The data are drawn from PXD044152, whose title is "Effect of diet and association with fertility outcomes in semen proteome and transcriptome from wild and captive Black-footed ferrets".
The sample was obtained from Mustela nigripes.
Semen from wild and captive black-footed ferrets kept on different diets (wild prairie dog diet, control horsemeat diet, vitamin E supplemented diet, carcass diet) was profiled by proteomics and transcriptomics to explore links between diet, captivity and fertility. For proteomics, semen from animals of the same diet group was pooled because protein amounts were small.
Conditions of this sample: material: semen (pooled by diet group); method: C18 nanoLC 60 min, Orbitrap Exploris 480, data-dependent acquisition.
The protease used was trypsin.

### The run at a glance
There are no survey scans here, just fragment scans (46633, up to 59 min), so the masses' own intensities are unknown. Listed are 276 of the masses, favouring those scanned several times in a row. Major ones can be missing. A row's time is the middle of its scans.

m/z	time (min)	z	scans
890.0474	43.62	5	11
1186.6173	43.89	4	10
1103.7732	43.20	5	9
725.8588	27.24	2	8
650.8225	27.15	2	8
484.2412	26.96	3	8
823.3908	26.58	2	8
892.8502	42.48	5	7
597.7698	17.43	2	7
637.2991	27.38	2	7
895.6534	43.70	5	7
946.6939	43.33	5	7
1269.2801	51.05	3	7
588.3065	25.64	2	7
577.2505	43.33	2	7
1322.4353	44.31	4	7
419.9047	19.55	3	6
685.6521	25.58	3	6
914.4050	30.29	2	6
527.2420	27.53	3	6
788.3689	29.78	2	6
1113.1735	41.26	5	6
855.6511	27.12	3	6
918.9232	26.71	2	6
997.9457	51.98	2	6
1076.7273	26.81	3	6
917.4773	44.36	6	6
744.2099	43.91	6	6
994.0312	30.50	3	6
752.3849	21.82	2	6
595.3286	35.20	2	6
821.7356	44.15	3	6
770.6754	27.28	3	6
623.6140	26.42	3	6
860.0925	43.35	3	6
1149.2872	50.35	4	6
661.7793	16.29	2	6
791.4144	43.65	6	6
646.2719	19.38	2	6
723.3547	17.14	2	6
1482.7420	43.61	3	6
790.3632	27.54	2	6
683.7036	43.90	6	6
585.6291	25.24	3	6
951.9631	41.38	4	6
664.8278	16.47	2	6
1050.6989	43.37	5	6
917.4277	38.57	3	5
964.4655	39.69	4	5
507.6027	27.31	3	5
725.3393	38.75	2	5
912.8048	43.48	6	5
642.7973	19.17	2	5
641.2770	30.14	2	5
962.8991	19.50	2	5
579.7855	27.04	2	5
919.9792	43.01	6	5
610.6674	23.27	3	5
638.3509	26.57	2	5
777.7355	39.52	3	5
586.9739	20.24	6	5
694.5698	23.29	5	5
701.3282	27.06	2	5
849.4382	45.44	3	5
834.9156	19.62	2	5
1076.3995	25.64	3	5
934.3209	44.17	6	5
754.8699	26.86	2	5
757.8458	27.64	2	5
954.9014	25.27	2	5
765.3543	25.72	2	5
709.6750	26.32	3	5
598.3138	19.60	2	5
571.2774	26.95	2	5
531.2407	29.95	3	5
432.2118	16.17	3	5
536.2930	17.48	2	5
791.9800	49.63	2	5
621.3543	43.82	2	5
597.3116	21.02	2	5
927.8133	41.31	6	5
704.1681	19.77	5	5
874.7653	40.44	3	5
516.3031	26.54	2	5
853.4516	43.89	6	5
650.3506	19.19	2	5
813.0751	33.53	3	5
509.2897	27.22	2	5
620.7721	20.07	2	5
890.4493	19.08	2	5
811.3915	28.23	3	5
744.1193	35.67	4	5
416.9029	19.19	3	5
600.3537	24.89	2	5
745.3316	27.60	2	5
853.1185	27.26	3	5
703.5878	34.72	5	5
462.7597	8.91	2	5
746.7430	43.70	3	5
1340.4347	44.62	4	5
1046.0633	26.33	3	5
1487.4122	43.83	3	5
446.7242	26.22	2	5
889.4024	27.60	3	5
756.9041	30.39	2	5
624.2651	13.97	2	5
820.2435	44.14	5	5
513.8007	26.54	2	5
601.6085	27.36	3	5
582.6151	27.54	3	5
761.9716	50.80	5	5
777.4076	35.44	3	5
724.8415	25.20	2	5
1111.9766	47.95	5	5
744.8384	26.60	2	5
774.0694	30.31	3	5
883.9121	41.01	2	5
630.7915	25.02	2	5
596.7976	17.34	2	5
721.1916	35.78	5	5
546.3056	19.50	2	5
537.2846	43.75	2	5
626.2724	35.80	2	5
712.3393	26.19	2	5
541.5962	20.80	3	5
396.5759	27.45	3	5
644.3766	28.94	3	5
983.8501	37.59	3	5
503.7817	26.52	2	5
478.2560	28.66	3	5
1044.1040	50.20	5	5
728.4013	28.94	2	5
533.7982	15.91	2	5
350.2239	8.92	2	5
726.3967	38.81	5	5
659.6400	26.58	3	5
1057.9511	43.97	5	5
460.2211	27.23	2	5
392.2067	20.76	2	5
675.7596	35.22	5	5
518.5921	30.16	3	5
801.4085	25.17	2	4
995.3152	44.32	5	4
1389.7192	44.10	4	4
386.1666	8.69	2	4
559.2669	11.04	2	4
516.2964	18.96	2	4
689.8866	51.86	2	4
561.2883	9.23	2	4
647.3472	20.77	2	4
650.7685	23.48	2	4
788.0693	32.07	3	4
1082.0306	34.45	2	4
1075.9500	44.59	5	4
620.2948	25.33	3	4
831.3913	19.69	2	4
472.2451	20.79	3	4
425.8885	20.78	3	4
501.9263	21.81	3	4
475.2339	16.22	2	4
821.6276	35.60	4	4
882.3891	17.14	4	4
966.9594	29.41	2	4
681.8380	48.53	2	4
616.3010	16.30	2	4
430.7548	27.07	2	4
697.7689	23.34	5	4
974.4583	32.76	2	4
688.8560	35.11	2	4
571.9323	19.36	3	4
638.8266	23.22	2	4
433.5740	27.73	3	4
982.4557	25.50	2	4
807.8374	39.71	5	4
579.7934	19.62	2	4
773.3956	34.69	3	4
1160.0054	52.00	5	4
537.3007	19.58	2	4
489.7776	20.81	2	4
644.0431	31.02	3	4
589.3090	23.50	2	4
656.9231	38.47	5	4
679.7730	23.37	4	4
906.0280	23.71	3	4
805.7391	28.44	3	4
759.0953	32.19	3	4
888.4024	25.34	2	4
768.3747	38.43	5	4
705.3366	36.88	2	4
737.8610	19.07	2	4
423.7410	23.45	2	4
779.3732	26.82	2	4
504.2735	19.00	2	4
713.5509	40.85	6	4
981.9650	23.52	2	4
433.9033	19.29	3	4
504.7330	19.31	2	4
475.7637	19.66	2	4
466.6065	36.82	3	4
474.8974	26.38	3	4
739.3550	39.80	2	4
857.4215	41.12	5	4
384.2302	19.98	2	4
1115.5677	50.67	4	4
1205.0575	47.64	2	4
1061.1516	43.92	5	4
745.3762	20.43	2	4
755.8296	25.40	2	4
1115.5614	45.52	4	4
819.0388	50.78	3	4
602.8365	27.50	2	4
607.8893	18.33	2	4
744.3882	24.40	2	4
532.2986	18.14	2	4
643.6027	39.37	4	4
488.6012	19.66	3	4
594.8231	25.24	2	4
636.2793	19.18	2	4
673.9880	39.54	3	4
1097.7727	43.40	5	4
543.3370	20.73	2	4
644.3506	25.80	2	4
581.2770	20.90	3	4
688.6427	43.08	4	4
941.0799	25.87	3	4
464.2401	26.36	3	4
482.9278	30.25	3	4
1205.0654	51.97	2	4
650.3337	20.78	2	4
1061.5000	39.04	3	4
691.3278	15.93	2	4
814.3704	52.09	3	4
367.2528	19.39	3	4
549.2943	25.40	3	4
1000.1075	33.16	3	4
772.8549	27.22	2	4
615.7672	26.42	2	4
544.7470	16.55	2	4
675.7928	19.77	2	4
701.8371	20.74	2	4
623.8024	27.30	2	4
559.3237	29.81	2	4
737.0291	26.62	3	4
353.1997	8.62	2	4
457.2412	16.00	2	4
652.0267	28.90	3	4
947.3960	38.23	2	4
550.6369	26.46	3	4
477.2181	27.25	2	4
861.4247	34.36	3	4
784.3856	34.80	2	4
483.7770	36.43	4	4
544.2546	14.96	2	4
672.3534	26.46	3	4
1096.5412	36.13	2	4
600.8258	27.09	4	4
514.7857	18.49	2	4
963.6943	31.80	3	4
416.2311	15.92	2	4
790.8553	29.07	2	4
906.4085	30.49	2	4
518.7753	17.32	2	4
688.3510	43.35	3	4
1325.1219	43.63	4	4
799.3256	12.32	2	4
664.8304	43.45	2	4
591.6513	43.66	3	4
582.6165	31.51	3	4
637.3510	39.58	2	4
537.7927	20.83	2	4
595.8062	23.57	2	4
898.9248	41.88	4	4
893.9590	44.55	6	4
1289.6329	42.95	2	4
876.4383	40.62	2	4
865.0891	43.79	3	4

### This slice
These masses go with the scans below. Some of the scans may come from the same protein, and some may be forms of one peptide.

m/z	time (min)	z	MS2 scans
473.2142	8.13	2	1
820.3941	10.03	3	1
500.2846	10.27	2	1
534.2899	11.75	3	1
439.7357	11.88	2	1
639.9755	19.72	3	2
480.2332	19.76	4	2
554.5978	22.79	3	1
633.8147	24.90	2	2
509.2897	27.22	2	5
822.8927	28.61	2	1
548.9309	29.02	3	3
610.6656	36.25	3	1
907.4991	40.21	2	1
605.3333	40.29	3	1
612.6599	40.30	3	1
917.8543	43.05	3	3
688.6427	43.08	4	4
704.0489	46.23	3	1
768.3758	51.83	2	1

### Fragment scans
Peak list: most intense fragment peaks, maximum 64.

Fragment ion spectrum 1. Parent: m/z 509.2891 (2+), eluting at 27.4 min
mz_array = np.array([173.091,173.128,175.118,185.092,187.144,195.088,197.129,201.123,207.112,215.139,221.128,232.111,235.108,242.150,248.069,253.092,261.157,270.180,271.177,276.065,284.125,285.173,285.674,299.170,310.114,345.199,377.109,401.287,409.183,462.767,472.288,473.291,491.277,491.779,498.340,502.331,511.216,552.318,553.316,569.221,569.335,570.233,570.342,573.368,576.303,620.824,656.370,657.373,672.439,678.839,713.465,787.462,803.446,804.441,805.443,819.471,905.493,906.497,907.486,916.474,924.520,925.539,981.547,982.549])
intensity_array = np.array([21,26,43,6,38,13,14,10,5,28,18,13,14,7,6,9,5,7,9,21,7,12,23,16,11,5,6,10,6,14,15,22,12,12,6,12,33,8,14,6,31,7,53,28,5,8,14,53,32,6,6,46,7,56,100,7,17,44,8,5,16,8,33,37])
Hits:
1. ITFSPPLSR - 0.99
Ion assignments: y1 (175.118), y4 (472.288), y5 (569.335), y5^2+ (285.173), y6 (656.370), y7 (803.446), b2 (215.139), y5-NH3 (552.318), b2-H2O (197.129), a2 (187.144)
Probably co-isolated: ATDC(+57.02)VGHDVATLLR (3+), giving b2 (173.091), y3 (401.287), y4 (502.331), y5 (573.368), y6 (672.439), y7 (787.462), y8 (924.520), y9 (981.547)

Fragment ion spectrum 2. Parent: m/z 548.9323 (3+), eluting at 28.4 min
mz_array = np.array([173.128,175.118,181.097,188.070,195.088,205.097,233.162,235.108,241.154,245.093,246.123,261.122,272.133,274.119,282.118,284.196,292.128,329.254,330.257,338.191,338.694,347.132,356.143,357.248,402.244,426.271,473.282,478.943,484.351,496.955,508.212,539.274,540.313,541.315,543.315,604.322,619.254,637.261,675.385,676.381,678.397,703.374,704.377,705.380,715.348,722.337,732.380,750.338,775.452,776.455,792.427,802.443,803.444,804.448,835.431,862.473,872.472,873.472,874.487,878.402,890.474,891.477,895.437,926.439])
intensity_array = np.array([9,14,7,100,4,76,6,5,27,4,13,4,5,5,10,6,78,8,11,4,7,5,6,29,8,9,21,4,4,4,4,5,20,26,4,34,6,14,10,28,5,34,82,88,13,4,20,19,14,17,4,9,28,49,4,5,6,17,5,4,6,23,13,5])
Hits:
1. GHSPEEIYQMALNR - 0.99
Ion assignments: y1 (175.118), y3 (402.244), y4 (473.282), y5 (604.322), y6 (732.380), y7 (895.437), b2 (195.088), b3 (282.118), b5 (508.212), b6 (637.261), b7 (750.338), y2-NH3 (272.133), y6-NH3 (715.348)

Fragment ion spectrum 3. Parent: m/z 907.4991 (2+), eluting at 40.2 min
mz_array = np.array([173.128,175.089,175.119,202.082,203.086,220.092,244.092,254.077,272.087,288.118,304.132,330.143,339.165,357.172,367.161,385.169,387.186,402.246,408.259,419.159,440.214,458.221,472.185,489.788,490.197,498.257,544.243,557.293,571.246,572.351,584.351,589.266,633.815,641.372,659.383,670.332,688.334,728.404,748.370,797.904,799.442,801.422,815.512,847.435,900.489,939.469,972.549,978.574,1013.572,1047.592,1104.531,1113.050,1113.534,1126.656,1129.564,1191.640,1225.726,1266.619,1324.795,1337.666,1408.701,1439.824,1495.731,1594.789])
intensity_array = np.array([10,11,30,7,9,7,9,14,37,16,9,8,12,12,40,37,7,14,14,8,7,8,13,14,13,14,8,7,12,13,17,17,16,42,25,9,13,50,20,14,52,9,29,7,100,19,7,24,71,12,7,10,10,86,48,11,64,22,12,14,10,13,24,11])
Hits:
1. AMTADVVLLTASGPALQR - 0.99
Ion assignments: y1 (175.119), y5 (584.351), y6 (641.372), y7 (728.404), y8 (799.442), y9 (900.489), y10 (1013.572), y11 (1126.656), y12 (1225.726), y13 (1324.795), y14 (1439.824), b2 (203.086), b3 (304.132), b5 (490.197), b6 (589.266), b7 (688.334), b8 (801.422), b5-H2O (472.185), a2 (175.089), int TAD (288.118), int TADV (387.186), int MTAD (419.159)

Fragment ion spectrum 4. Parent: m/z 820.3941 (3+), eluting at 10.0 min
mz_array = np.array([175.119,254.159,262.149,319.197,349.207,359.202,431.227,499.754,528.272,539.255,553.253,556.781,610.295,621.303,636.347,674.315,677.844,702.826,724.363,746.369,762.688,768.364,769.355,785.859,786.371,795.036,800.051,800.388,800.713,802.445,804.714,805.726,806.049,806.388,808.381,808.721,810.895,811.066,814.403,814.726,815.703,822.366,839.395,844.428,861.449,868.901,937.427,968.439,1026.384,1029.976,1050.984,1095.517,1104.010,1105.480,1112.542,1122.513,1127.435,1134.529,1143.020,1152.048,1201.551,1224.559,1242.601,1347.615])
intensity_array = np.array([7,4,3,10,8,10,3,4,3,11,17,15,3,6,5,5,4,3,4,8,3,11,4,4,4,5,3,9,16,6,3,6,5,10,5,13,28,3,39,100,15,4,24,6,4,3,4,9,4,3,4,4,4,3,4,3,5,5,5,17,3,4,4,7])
Hits:
1. RPFWHDEHIEGGHSSTARPSR - 0.99
Ion assignments: y1 (175.119), y2 (262.149), y3 (359.202), y8 (861.449), y8^2+ (431.227), y9^2+ (499.754), y10^2+ (528.272), y11 (1112.542), y11^2+ (556.781), y12^2+ (621.303), y13^2+ (677.844), y14^2+ (746.369), y15^2+ (810.895), y18^2+ (1029.976), y20^2+ (1152.048), y20^3+ (768.364), b2 (254.159), b5 (724.363), b6 (839.395), b7 (968.439), b8 (1105.480), b8^2+ (553.253), b10 (1347.615), b10^2+ (674.315), b11^2+ (702.826), b16^2+ (937.427), b18^2+ (1050.984), b20^2+ (1143.020), y8-NH3 (844.428), y11-NH3 (1095.517), y12-NH3 (1224.559), b6-NH3 (822.366), b9-NH3 (1201.551), b20-NH3^2+ (1134.529), precursor-H2O^3+ (814.403), precursor-NH3^3+ (814.726)

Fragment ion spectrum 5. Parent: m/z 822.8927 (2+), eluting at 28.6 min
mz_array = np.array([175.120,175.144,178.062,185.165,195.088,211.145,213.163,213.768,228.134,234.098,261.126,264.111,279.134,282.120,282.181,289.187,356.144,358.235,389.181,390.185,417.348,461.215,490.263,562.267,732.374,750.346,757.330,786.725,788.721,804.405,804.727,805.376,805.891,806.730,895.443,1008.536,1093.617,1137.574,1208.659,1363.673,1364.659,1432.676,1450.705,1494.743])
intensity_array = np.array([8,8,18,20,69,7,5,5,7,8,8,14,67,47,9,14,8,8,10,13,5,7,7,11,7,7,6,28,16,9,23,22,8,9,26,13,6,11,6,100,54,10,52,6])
Same neutral mass as scan 2, at another charge and at about the same time. The peaks in common include that scan's b2, b3, b7, y1, y6 and y7.
Hits:
1. GHSPEEIYQMALNR - 0.99
Ion assignments: y1 (175.120), y6 (732.374), y7 (895.443), y8 (1008.536), y9 (1137.574), y11 (1363.673), y12 (1450.705), b2 (195.088), b3 (282.120), b7 (750.346), y12-H2O (1432.676), b3-H2O (264.111), int LN (228.134), int PEE (356.144)

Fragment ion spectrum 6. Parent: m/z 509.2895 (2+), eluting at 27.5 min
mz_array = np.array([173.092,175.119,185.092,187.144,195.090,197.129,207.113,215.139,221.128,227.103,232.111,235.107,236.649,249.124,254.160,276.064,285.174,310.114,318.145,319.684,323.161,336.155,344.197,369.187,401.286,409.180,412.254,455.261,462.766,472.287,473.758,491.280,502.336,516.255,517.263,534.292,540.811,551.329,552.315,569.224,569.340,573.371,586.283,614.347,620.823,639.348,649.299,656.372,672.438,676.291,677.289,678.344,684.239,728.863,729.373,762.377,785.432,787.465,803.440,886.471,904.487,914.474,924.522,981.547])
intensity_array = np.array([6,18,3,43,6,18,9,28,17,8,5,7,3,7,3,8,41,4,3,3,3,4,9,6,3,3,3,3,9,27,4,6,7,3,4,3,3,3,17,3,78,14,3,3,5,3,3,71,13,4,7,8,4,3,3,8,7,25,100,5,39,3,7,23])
The same precursor as scan 1 and at about the same time. The peaks in common include scan 1's b2, y1, y4, y5, y5^2+, y6 and y7.
Hits:
1. ITFSPPLSR - 0.99
Ion assignments: y1 (175.119), y4 (472.287), y4^2+ (236.649), y5 (569.340), y5^2+ (285.174), y6 (656.372), y7 (803.440), y8 (904.487), b2 (215.139), y4-NH3 (455.261), y5-H2O (551.329), y5-NH3 (552.315), y6-NH3 (639.348), y6-H2O^2+ (319.684), y7-H2O (785.432), y8-H2O (886.471), b2-H2O (197.129), b3-H2O (344.197), a2 (187.144), int SP (185.092), int FS-CO (207.113), int TF-CO (221.128), int FS (235.107), int TF (249.124), int TFS-H2O (318.145), int TFS (336.155)
Probably co-isolated: ATDC(+57.02)VGHDVATLLR (3+), giving b2 (173.092), y3 (401.286), y4 (502.336), y5 (573.371), y6 (672.438), y7 (787.465), y8 (924.522), y9 (981.547)

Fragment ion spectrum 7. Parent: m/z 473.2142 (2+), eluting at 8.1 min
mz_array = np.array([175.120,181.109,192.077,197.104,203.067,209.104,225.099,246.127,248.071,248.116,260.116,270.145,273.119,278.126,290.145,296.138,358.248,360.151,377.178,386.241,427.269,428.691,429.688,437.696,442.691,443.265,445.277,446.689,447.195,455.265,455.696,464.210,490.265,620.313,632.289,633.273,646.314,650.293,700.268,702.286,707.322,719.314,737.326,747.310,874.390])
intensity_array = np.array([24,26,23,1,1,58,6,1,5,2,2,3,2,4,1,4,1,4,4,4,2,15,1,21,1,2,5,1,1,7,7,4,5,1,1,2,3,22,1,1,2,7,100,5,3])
Hits:
1. AHSC(+57.02)LSDR - 0.99
Ion assignments: y1 (175.120), y2 (290.145), y3 (377.178), y4 (490.265), y5 (650.293), y6 (737.326), y7 (874.390), y7^2+ (437.696), b2 (209.104), b3 (296.138), y2-NH3 (273.119), y3-NH3 (360.151), y5-H2O (632.289), y5-NH3 (633.273), y6-H2O (719.314), y7-H2O^2+ (428.691), b3-H2O (278.126), a2 (181.109), precursor-H2O^2+ (464.210), int HS-CO (197.104), int SD (203.067), int HS (225.099), int SC(+57.02) (248.071)

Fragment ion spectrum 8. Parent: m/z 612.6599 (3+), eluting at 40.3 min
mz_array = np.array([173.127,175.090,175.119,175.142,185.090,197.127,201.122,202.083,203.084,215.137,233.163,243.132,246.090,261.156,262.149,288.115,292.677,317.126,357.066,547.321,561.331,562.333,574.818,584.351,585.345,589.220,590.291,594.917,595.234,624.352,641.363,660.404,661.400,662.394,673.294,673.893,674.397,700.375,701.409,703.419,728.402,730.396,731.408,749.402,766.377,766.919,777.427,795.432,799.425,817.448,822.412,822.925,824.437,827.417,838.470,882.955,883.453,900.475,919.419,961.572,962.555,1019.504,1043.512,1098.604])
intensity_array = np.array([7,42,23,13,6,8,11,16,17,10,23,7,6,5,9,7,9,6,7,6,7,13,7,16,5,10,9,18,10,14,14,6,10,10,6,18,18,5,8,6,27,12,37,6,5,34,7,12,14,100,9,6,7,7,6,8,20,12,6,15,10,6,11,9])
Hits: not identified

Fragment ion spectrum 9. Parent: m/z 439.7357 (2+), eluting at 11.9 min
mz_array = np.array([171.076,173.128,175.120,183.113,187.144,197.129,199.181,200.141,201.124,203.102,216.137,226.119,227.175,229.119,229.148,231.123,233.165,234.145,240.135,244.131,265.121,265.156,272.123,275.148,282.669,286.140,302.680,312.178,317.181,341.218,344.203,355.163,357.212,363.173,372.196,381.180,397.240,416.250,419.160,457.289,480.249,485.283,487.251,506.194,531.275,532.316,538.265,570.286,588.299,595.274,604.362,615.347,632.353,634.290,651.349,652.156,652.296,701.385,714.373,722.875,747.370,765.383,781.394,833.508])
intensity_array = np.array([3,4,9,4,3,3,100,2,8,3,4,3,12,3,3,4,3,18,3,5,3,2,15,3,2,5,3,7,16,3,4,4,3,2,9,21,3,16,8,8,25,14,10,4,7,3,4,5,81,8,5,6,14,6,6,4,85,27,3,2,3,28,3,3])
Hits:
1. LLGDVM(+15.99)SK - 0.99
Ion assignments: y2 (234.145), y3 (381.180), y4 (480.249), y5 (595.274), y6 (652.296), y7 (765.383), b2 (227.175), y2-H2O (216.137), y3-CH4SO (317.181), y3-H2O (363.173), y4-CH4SO (416.250), y5-CH4SO (531.275), y6-CH4SO (588.299), y6-H2O (634.290), y7-CH4SO (701.385), y7-H2O (747.370), a2 (199.181), int GDV (272.123), int LGD (286.140), int GDVM(+15.99) (419.160)

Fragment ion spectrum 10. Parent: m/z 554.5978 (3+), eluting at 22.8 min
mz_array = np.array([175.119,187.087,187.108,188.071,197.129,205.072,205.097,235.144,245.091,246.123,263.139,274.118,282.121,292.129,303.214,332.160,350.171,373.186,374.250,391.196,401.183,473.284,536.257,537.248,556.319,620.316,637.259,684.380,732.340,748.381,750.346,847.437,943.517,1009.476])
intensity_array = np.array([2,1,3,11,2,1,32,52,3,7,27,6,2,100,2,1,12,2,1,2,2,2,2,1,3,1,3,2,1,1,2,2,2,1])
Hits:
1. GHSPEEIYQM(+15.99)ALNR via the M+1 peak - 0.90
Ion assignments: y1 (175.119), y4 (473.284), y5 (620.316), y6 (748.381), b3 (282.121), b6 (637.259), b7 (750.346), y5-CH4SO (556.319), y6-CH4SO (684.380), b7-H2O (732.340)

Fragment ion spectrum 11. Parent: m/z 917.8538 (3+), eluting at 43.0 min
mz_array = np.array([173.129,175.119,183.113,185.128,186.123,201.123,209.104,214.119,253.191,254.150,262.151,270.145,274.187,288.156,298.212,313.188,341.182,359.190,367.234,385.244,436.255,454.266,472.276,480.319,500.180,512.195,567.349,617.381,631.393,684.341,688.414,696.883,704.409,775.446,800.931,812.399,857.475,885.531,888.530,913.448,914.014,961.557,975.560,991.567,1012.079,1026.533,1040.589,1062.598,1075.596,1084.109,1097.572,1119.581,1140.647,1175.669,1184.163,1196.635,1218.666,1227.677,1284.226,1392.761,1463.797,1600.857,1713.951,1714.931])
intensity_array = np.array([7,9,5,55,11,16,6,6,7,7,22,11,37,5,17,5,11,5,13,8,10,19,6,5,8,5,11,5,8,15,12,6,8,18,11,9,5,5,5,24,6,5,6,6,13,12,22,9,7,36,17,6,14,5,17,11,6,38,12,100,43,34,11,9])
Hits:
1. ALLSSLSGPVLLHAPVVAITQGTHDVR - 0.99
Ion assignments: y1 (175.119), y2 (274.187), y6 (684.341), y7 (812.399), y8 (913.448), y9 (1026.533), y10 (1097.572), y11 (1196.635), y13 (1392.761), y13^2+ (696.883), y14 (1463.797), y15 (1600.857), y15^2+ (800.931), y16 (1713.951), y16^2+ (857.475), y17^2+ (914.014), y19^2+ (1012.079), y20^2+ (1040.589), y21^2+ (1084.109), y22^2+ (1140.647), y23^2+ (1184.163), y24^2+ (1227.677), y25^2+ (1284.226), b2 (185.128), b3 (298.212), b4 (385.244), b5 (472.276), y21-NH3^2+ (1075.596), y24-H2O^2+ (1218.666), b4-H2O (367.234), b5-H2O (454.266), b6-H2O (567.349), int LS-CO (173.129), int LS-H2O (183.113), int LS (201.123), int HA (209.104), int GPV (254.150), int LSS-H2O (270.145), int LSS (288.156), int SGPV (341.182), int PVVAI (480.319), int PVLLHA (631.393)

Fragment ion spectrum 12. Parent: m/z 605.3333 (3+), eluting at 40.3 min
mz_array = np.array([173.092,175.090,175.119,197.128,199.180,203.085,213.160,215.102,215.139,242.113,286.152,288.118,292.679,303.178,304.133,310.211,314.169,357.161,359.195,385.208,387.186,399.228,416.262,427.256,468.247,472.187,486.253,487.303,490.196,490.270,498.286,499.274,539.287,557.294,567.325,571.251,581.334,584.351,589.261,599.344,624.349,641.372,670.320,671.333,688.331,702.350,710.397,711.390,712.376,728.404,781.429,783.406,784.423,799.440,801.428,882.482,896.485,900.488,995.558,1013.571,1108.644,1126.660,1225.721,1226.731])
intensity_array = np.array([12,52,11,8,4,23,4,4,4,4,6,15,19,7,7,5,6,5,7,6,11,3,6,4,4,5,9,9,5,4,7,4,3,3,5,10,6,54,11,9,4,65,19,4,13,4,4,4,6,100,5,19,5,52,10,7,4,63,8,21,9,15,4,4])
The same neutral mass as scan 3, at another charge and at about the same time. The peaks in common include scan 3's y5, y6, y7, y8, y9, y10, y11 and y12.
Hits:
1. AMTADVVLLTASGPALQR - 0.99
Ion assignments: y1 (175.119), y2 (303.178), y3 (416.262), y4 (487.303), y5 (584.351), y5^2+ (292.679), y6 (641.372), y7 (728.404), y8 (799.440), y9 (900.488), y10 (1013.571), y11 (1126.660), y12 (1225.721), b2 (203.085), b3 (304.133), b5 (490.196), b6 (589.261), b7 (688.331), y2-NH3 (286.152), y5-NH3 (567.325), y6-NH3 (624.349), y7-H2O (710.397), y8-H2O (781.429), y9-H2O (882.482), y10-H2O (995.558), y10-H2O^2+ (498.286), y11-H2O (1108.644), b4-H2O (357.161), b5-H2O (472.187), b6-H2O (571.251), b7-H2O (670.320), b8-H2O (783.406), b9-H2O (896.485), a2 (175.090), int TA (173.092), int LT-H2O (197.128), int VL (213.160), int DV (215.102), int LT (215.139), int SGP (242.113), int TAD (288.118), int DVV (314.169), int ADVV (385.208), int TADV (387.186), int DVVL (427.256), y12 isotope (1226.731)

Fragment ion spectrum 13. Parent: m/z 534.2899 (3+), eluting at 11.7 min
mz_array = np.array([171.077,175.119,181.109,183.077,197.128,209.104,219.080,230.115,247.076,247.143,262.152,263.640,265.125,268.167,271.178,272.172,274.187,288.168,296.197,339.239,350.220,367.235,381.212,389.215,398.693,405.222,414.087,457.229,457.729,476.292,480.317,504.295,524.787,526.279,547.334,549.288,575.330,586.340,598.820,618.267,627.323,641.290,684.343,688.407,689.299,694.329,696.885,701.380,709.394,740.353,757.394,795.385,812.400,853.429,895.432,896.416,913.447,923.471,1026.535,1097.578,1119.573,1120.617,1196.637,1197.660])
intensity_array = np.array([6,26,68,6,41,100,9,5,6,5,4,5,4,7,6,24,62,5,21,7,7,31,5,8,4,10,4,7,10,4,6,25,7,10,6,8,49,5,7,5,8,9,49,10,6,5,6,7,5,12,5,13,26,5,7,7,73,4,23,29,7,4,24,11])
Against scan 11, this peptide measures about 1150.69 Da lighter. The peaks in common include scan 11's y2, y6, y7, y8, y9, y10, y11 and y13^2+.
Hits:
1. HAPVVAITQGTHDVR - 0.99
Ion assignments: y1 (175.119), y2 (274.187), y3 (389.215), y4 (526.279), y4^2+ (263.640), y5 (627.323), y6 (684.343), y7 (812.400), y8 (913.447), y8^2+ (457.229), y9 (1026.535), y10 (1097.578), y10^2+ (549.288), y11 (1196.637), y11^2+ (598.820), y13^2+ (696.885), b2 (209.104), b4 (405.222), b5 (504.295), b6 (575.330), b6^2+ (288.168), b7 (688.407), y8-H2O (895.432), y8-NH3 (896.416), a2 (181.109), a6 (547.334), int PV (197.128), int TQ (230.115), int APV (268.167), int PVV (296.197), int APVV (367.235), int PVVAI (480.317)

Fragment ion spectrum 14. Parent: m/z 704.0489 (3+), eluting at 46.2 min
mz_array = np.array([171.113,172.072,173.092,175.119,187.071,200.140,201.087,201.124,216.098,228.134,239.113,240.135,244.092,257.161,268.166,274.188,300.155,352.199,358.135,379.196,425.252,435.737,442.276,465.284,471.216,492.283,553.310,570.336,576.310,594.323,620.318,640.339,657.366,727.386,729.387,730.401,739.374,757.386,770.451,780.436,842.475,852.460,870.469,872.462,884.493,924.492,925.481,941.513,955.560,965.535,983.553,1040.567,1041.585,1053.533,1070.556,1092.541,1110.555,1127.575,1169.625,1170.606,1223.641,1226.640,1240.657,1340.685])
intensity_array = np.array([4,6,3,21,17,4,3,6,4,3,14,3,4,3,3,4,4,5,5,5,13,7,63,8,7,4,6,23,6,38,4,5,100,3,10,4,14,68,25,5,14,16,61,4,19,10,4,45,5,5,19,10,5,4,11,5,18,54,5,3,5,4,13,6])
Hits:
1. HTLLEYLLGEGNLSQPAVR - 0.99
Ion assignments: y1 (175.119), y2 (274.188), y4 (442.276), y5 (570.336), y6 (657.366), y7 (770.451), y8 (884.493), y9 (941.513), y10 (1070.556), y11 (1127.575), y12 (1240.657), b2 (239.113), b3 (352.199), b4 (465.284), b5 (594.323), b6 (757.386), b6^2+ (379.196), b7 (870.469), b7^2+ (435.737), b8 (983.553), b8^2+ (492.283), b9 (1040.567), b10 (1169.625), b11 (1226.640), b12 (1340.685), b13^2+ (727.386), y2-NH3 (257.161), y4-NH3 (425.252), y5-NH3 (553.310), y6-NH3 (640.339), y9-NH3 (924.492), y10-NH3 (1053.533), y11-NH3 (1110.555), y12-NH3 (1223.641), b5-H2O (576.310), b6-H2O (739.374), b7-H2O (852.460), b8-H2O (965.535), a6 (729.387), a7 (842.475), a8 (955.560), int LG (171.113), int GN (172.072), int GE (187.071), int NL-CO (200.140), int LS (201.124), int SQ (216.098), int NL (228.134), int GEG (244.092), int PAV (268.166), int LGE (300.155), int GEGN (358.135)

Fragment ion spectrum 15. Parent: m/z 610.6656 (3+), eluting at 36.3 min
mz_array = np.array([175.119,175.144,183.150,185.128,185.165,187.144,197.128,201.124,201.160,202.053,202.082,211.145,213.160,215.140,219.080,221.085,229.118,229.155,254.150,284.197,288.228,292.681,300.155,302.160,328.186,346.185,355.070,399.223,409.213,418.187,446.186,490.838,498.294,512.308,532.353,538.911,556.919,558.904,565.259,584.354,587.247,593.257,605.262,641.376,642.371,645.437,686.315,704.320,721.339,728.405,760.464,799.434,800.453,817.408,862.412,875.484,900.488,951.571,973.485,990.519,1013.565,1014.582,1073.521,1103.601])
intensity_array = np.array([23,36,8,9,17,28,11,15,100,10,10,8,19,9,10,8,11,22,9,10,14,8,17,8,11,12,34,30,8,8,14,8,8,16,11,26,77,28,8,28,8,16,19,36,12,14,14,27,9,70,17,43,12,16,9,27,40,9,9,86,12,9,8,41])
Relative to scan 3, the neutral mass is about 15.99 Da heavier. The peaks in common include scan 3's y1, y5, y6, y7, y8, y9 and y10. Shifted by that mass: that scan's b2 to 219.080, b6 to 605.262, b7 to 704.320, b8 to 817.408.
Hits:
1. AM(+15.99)TADVVLLTASGPALQR - 0.99
Ion assignments: y1 (175.119), y5 (584.354), y5^2+ (292.681), y6 (641.376), y7 (728.405), y8 (799.434), y9 (900.488), y10 (1013.565), b2 (219.080), b6 (605.262), b7 (704.320), b8 (817.408), y10-H2O^2+ (498.294), b6-H2O (587.247), b7-H2O (686.315)

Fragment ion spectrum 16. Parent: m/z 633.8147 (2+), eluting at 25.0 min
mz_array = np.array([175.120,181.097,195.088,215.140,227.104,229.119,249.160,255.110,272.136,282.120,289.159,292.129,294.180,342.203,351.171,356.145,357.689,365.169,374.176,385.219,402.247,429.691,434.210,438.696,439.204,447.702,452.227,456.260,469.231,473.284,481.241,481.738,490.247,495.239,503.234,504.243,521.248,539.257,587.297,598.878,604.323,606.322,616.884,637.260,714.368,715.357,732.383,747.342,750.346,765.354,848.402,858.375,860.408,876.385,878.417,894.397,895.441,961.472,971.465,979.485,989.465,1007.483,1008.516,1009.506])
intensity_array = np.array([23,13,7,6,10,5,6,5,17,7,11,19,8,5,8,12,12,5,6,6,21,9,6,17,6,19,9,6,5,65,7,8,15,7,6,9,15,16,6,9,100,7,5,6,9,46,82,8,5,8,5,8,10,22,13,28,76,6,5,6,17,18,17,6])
Relative to scan 5, the neutral mass is about 378.16 Da lighter. Shared peaks include that scan's y1, y6, y7 and y8.
Hits:
1. EEIYQMALNR - 0.99
Ion assignments: y1 (175.120), y2 (289.159), y3 (402.247), y4 (473.284), y5 (604.323), y6 (732.383), y7 (895.441), y8 (1008.516), y2-NH3 (272.136), y3-NH3 (385.219), y4-NH3 (456.260), y5-NH3 (587.297), y6-NH3 (715.357), y7-NH3 (878.417), int YQ (292.129)

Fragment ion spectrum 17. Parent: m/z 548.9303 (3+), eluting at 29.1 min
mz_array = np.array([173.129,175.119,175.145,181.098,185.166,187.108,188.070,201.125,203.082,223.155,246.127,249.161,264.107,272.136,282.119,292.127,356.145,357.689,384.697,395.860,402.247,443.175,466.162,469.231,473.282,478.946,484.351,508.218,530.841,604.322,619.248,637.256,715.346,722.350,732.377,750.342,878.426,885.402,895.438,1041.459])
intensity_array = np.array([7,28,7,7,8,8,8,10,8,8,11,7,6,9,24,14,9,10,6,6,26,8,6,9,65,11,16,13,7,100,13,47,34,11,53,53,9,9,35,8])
The same neutral mass as scan 5, in a different charge state. Shared peaks include that scan's b3, b7, y1, y6 and y7.
Hits:
1. GHSPEEIYQMALNR - 0.99
Ion assignments: y1 (175.119), y3 (402.247), y4 (473.282), y5 (604.322), y6 (732.377), y7 (895.438), b3 (282.119), b5 (508.218), b6 (637.256), b7 (750.342), b9 (1041.459), y2-NH3 (272.136), y6-NH3 (715.346), y7-NH3 (878.426), b3-H2O (264.107), b6-H2O (619.248), a7 (722.350), int YQ (292.127), int PEE (356.145), int SPEE (443.175), int PEEI (469.231)

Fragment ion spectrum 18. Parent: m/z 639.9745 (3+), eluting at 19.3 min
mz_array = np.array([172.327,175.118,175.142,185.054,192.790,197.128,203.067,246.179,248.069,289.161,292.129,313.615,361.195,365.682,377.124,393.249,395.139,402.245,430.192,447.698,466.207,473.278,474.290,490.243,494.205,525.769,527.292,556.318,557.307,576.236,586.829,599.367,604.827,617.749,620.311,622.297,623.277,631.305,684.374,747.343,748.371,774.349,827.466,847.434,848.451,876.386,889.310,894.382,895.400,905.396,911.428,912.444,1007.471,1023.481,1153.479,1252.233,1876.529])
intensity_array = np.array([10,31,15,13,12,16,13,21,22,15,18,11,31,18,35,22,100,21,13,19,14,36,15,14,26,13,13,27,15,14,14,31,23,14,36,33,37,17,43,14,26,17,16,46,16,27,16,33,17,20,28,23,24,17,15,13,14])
Relative to scan 2, this peptide measures about 273.13 Da heavier. The peaks in common include scan 2's y1, y3 and y4.
Hits:
1. EKGHSPEEIYQM(+15.99)ALNR - 0.99
Ion assignments: y1 (175.118), y2 (289.161), y3 (402.245), y4 (473.278), y5 (620.311), y6 (748.371), y7 (911.428), b8 (894.382), b8^2+ (447.698), b9 (1007.471), y5-CH4SO (556.318), y6-CH4SO (684.374), y7-CH4SO (847.434), b7-H2O (747.343), b8-H2O (876.386)

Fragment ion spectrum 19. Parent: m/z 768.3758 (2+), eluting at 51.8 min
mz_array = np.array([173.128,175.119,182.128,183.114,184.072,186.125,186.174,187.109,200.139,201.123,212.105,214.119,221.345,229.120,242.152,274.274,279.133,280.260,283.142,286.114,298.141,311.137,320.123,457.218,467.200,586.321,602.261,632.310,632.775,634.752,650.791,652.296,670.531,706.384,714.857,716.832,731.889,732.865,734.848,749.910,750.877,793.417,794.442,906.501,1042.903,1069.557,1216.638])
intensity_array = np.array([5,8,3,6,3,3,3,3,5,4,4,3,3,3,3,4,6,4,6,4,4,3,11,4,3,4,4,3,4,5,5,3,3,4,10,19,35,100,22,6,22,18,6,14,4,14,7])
Hits:
1. DGFFYLSFAEALR - 0.90
Ion assignments: y1 (175.119), y6 (706.384), y7 (793.417), y8 (906.501), y9 (1069.557), y10 (1216.638), b3 (320.123)

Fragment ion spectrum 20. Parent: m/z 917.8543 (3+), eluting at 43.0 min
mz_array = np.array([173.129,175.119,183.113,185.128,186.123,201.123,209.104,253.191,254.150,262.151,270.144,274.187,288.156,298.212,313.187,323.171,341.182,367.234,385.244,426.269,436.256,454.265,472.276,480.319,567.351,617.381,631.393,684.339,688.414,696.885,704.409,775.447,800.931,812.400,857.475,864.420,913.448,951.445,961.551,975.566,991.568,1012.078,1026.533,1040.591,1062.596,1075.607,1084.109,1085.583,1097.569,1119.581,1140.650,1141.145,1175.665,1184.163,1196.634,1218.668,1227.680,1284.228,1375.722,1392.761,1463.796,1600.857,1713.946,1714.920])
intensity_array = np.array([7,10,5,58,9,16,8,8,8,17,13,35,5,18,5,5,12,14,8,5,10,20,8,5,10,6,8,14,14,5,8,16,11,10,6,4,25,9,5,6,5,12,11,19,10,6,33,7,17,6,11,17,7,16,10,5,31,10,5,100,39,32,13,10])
The same precursor as scan 11 and at about the same time. Shared peaks include that scan's y16^2+, y19^2+, y20^2+, y21^2+, y22^2+, y23^2+, y24^2+ and y25^2+.
Hits:
1. ALLSSLSGPVLLHAPVVAITQGTHDVR - 0.99
Ion assignments: y1 (175.119), y2 (274.187), y6 (684.339), y7 (812.400), y8 (913.448), y9 (1026.533), y10 (1097.569), y11 (1196.634), y13 (1392.761), y13^2+ (696.885), y14 (1463.796), y15 (1600.857), y15^2+ (800.931), y16 (1713.946), y16^2+ (857.475), y19^2+ (1012.078), y20^2+ (1040.591), y21^2+ (1084.109), y22^2+ (1140.650), y23^2+ (1184.163), y24^2+ (1227.680), y25^2+ (1284.228), b2 (185.128), b3 (298.212), b4 (385.244), b5 (472.276), y13-NH3 (1375.722), y24-H2O^2+ (1218.668), b4-H2O (367.234), b5-H2O (454.265), b6-H2O (567.351), int LS-CO (173.129), int LS-H2O (183.113), int LS (201.123), int HA (209.104), int GPV (254.150), int LSS-H2O (270.144), int LSS (288.156), int SGPV (341.182), int PVVAI (480.319), int PVLLHA (631.393), y22^2+ isotope (1141.145)

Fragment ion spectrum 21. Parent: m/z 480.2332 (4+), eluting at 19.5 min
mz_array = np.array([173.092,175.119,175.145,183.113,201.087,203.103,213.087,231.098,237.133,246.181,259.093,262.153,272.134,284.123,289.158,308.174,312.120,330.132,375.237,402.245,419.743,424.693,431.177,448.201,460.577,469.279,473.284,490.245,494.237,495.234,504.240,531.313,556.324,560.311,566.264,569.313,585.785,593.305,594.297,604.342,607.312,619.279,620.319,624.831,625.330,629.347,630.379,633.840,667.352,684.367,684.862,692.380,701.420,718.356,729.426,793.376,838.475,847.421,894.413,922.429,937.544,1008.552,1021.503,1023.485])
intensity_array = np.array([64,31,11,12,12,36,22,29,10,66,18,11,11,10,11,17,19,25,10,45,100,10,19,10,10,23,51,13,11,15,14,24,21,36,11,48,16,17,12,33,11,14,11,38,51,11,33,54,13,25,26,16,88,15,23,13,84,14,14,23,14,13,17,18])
Same neutral mass as scan 18, at another charge and at about the same time. The peaks in common include that scan's y1, y2, y3, y4 and y5.
Hits:
1. EKGHSPEEIYQM(+15.99)ALNR - 0.99
Ion assignments: y1 (175.119), y2 (289.158), y3 (402.245), y4 (473.284), y5 (620.319), b8 (894.413), b9^2+ (504.240), b10^2+ (585.785), y2-NH3 (272.134), y5-CH4SO (556.324), y13-H2O^2+ (793.376), b6-NH3 (619.279), b9-H2O^2+ (495.234)
Probably co-isolated: ATEEAVHAVEGVVK (3+), giving b2 (173.092), y2 (246.181), b4 (431.177), y5 (531.313), y6 (630.379), y7 (701.420), y8 (838.475), y9 (937.544)

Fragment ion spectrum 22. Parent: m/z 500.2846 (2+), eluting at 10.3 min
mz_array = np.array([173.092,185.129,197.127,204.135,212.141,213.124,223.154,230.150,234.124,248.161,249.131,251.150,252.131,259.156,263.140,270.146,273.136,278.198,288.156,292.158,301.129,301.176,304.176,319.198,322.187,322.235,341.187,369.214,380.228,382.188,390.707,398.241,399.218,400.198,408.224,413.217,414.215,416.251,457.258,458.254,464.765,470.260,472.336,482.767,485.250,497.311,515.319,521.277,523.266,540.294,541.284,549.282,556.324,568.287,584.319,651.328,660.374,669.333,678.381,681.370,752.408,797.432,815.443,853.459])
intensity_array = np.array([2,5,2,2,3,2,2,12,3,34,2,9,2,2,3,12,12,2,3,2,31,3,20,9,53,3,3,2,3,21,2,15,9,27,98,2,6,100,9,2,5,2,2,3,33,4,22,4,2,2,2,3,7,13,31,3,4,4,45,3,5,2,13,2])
Hits:
1. ALHYVPATK - 0.99
Ion assignments: y2 (248.161), y3 (319.198), y4 (416.251), y5 (515.319), y6 (678.381), y7 (815.443), y7^2+ (408.224), y8^2+ (464.765), b2 (185.129), b3 (322.187), b4 (485.250), b5 (584.319), b6 (681.370), b6^2+ (341.187), b7 (752.408), b8 (853.459), y2-H2O (230.150), y4-H2O (398.241), y5-H2O (497.311), y6-H2O (660.374), y7-H2O (797.432), b3-H2O (304.176), b4-H2O^2+ (234.124), a4 (457.258), a5 (556.324), int AT (173.092), int VP (197.127), int LH-CO (223.154), int LH (251.150), int YV (263.140), int PAT (270.146), int HY-CO (273.136), int HY (301.129), int VPAT (369.214), int HYV (400.198), int LHY (414.215)

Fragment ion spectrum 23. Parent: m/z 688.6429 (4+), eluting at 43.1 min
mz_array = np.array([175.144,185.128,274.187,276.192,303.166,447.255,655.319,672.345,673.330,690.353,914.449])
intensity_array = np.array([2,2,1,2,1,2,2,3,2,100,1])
Hits:
1. ALLSSLSGPVLLHAPVVAITQGTHDVR - 0.60
2. something unlisted - 0.40
Ion assignments: y2 (274.187), b2 (185.128)

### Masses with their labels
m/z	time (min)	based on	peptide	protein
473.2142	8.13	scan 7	AHSC(+57.02)LSDR	IL4I1
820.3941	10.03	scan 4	RPFWHDEHIEGGHSSTARPSR	IL4I1
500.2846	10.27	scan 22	ALHYVPATK	IL4I1
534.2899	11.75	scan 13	HAPVVAITQGTHDVR	IL4I1
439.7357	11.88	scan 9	LLGDVM(+15.99)SK	IL4I1
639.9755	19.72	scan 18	EKGHSPEEIYQM(+15.99)ALNR	IL4I1
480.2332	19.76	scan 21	EKGHSPEEIYQM(+15.99)ALNR	IL4I1
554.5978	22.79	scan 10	GHSPEEIYQM(+15.99)ALNR via the M+1 peak	IL4I1
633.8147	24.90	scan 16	EEIYQMALNR	IL4I1
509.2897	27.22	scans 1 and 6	ITFSPPLSR	IL4I1
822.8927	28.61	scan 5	GHSPEEIYQMALNR	IL4I1
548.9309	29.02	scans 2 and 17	GHSPEEIYQMALNR	IL4I1
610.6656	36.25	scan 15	AM(+15.99)TADVVLLTASGPALQR	IL4I1
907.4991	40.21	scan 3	AMTADVVLLTASGPALQR	IL4I1
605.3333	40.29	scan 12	AMTADVVLLTASGPALQR	IL4I1
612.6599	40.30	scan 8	unassigned	-
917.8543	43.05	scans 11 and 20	ALLSSLSGPVLLHAPVVAITQGTHDVR	IL4I1
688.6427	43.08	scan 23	ALLSSLSGPVLLHAPVVAITQGTHDVR (uncertain)	IL4I1, if the peptide is right
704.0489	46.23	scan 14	HTLLEYLLGEGNLSQPAVR	IL4I1
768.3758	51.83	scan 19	DGFFYLSFAEALR	IL4I1

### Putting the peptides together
- Scans 1, 2, 3, 4, 5, 6, 7, 9, 10, 11, 12, 13, 14, 15, 16, 17, 18, 19, 20, 21 and 22: 13 peptides of L-amino-acid oxidase (IL4I1, A0A8U0T237, Mustela putorius). These scans cover residues 182-197, 217-264, 280-306, 320-346, 354-362 and 369-389 of its 572 residues. Scan 23 may belong here too.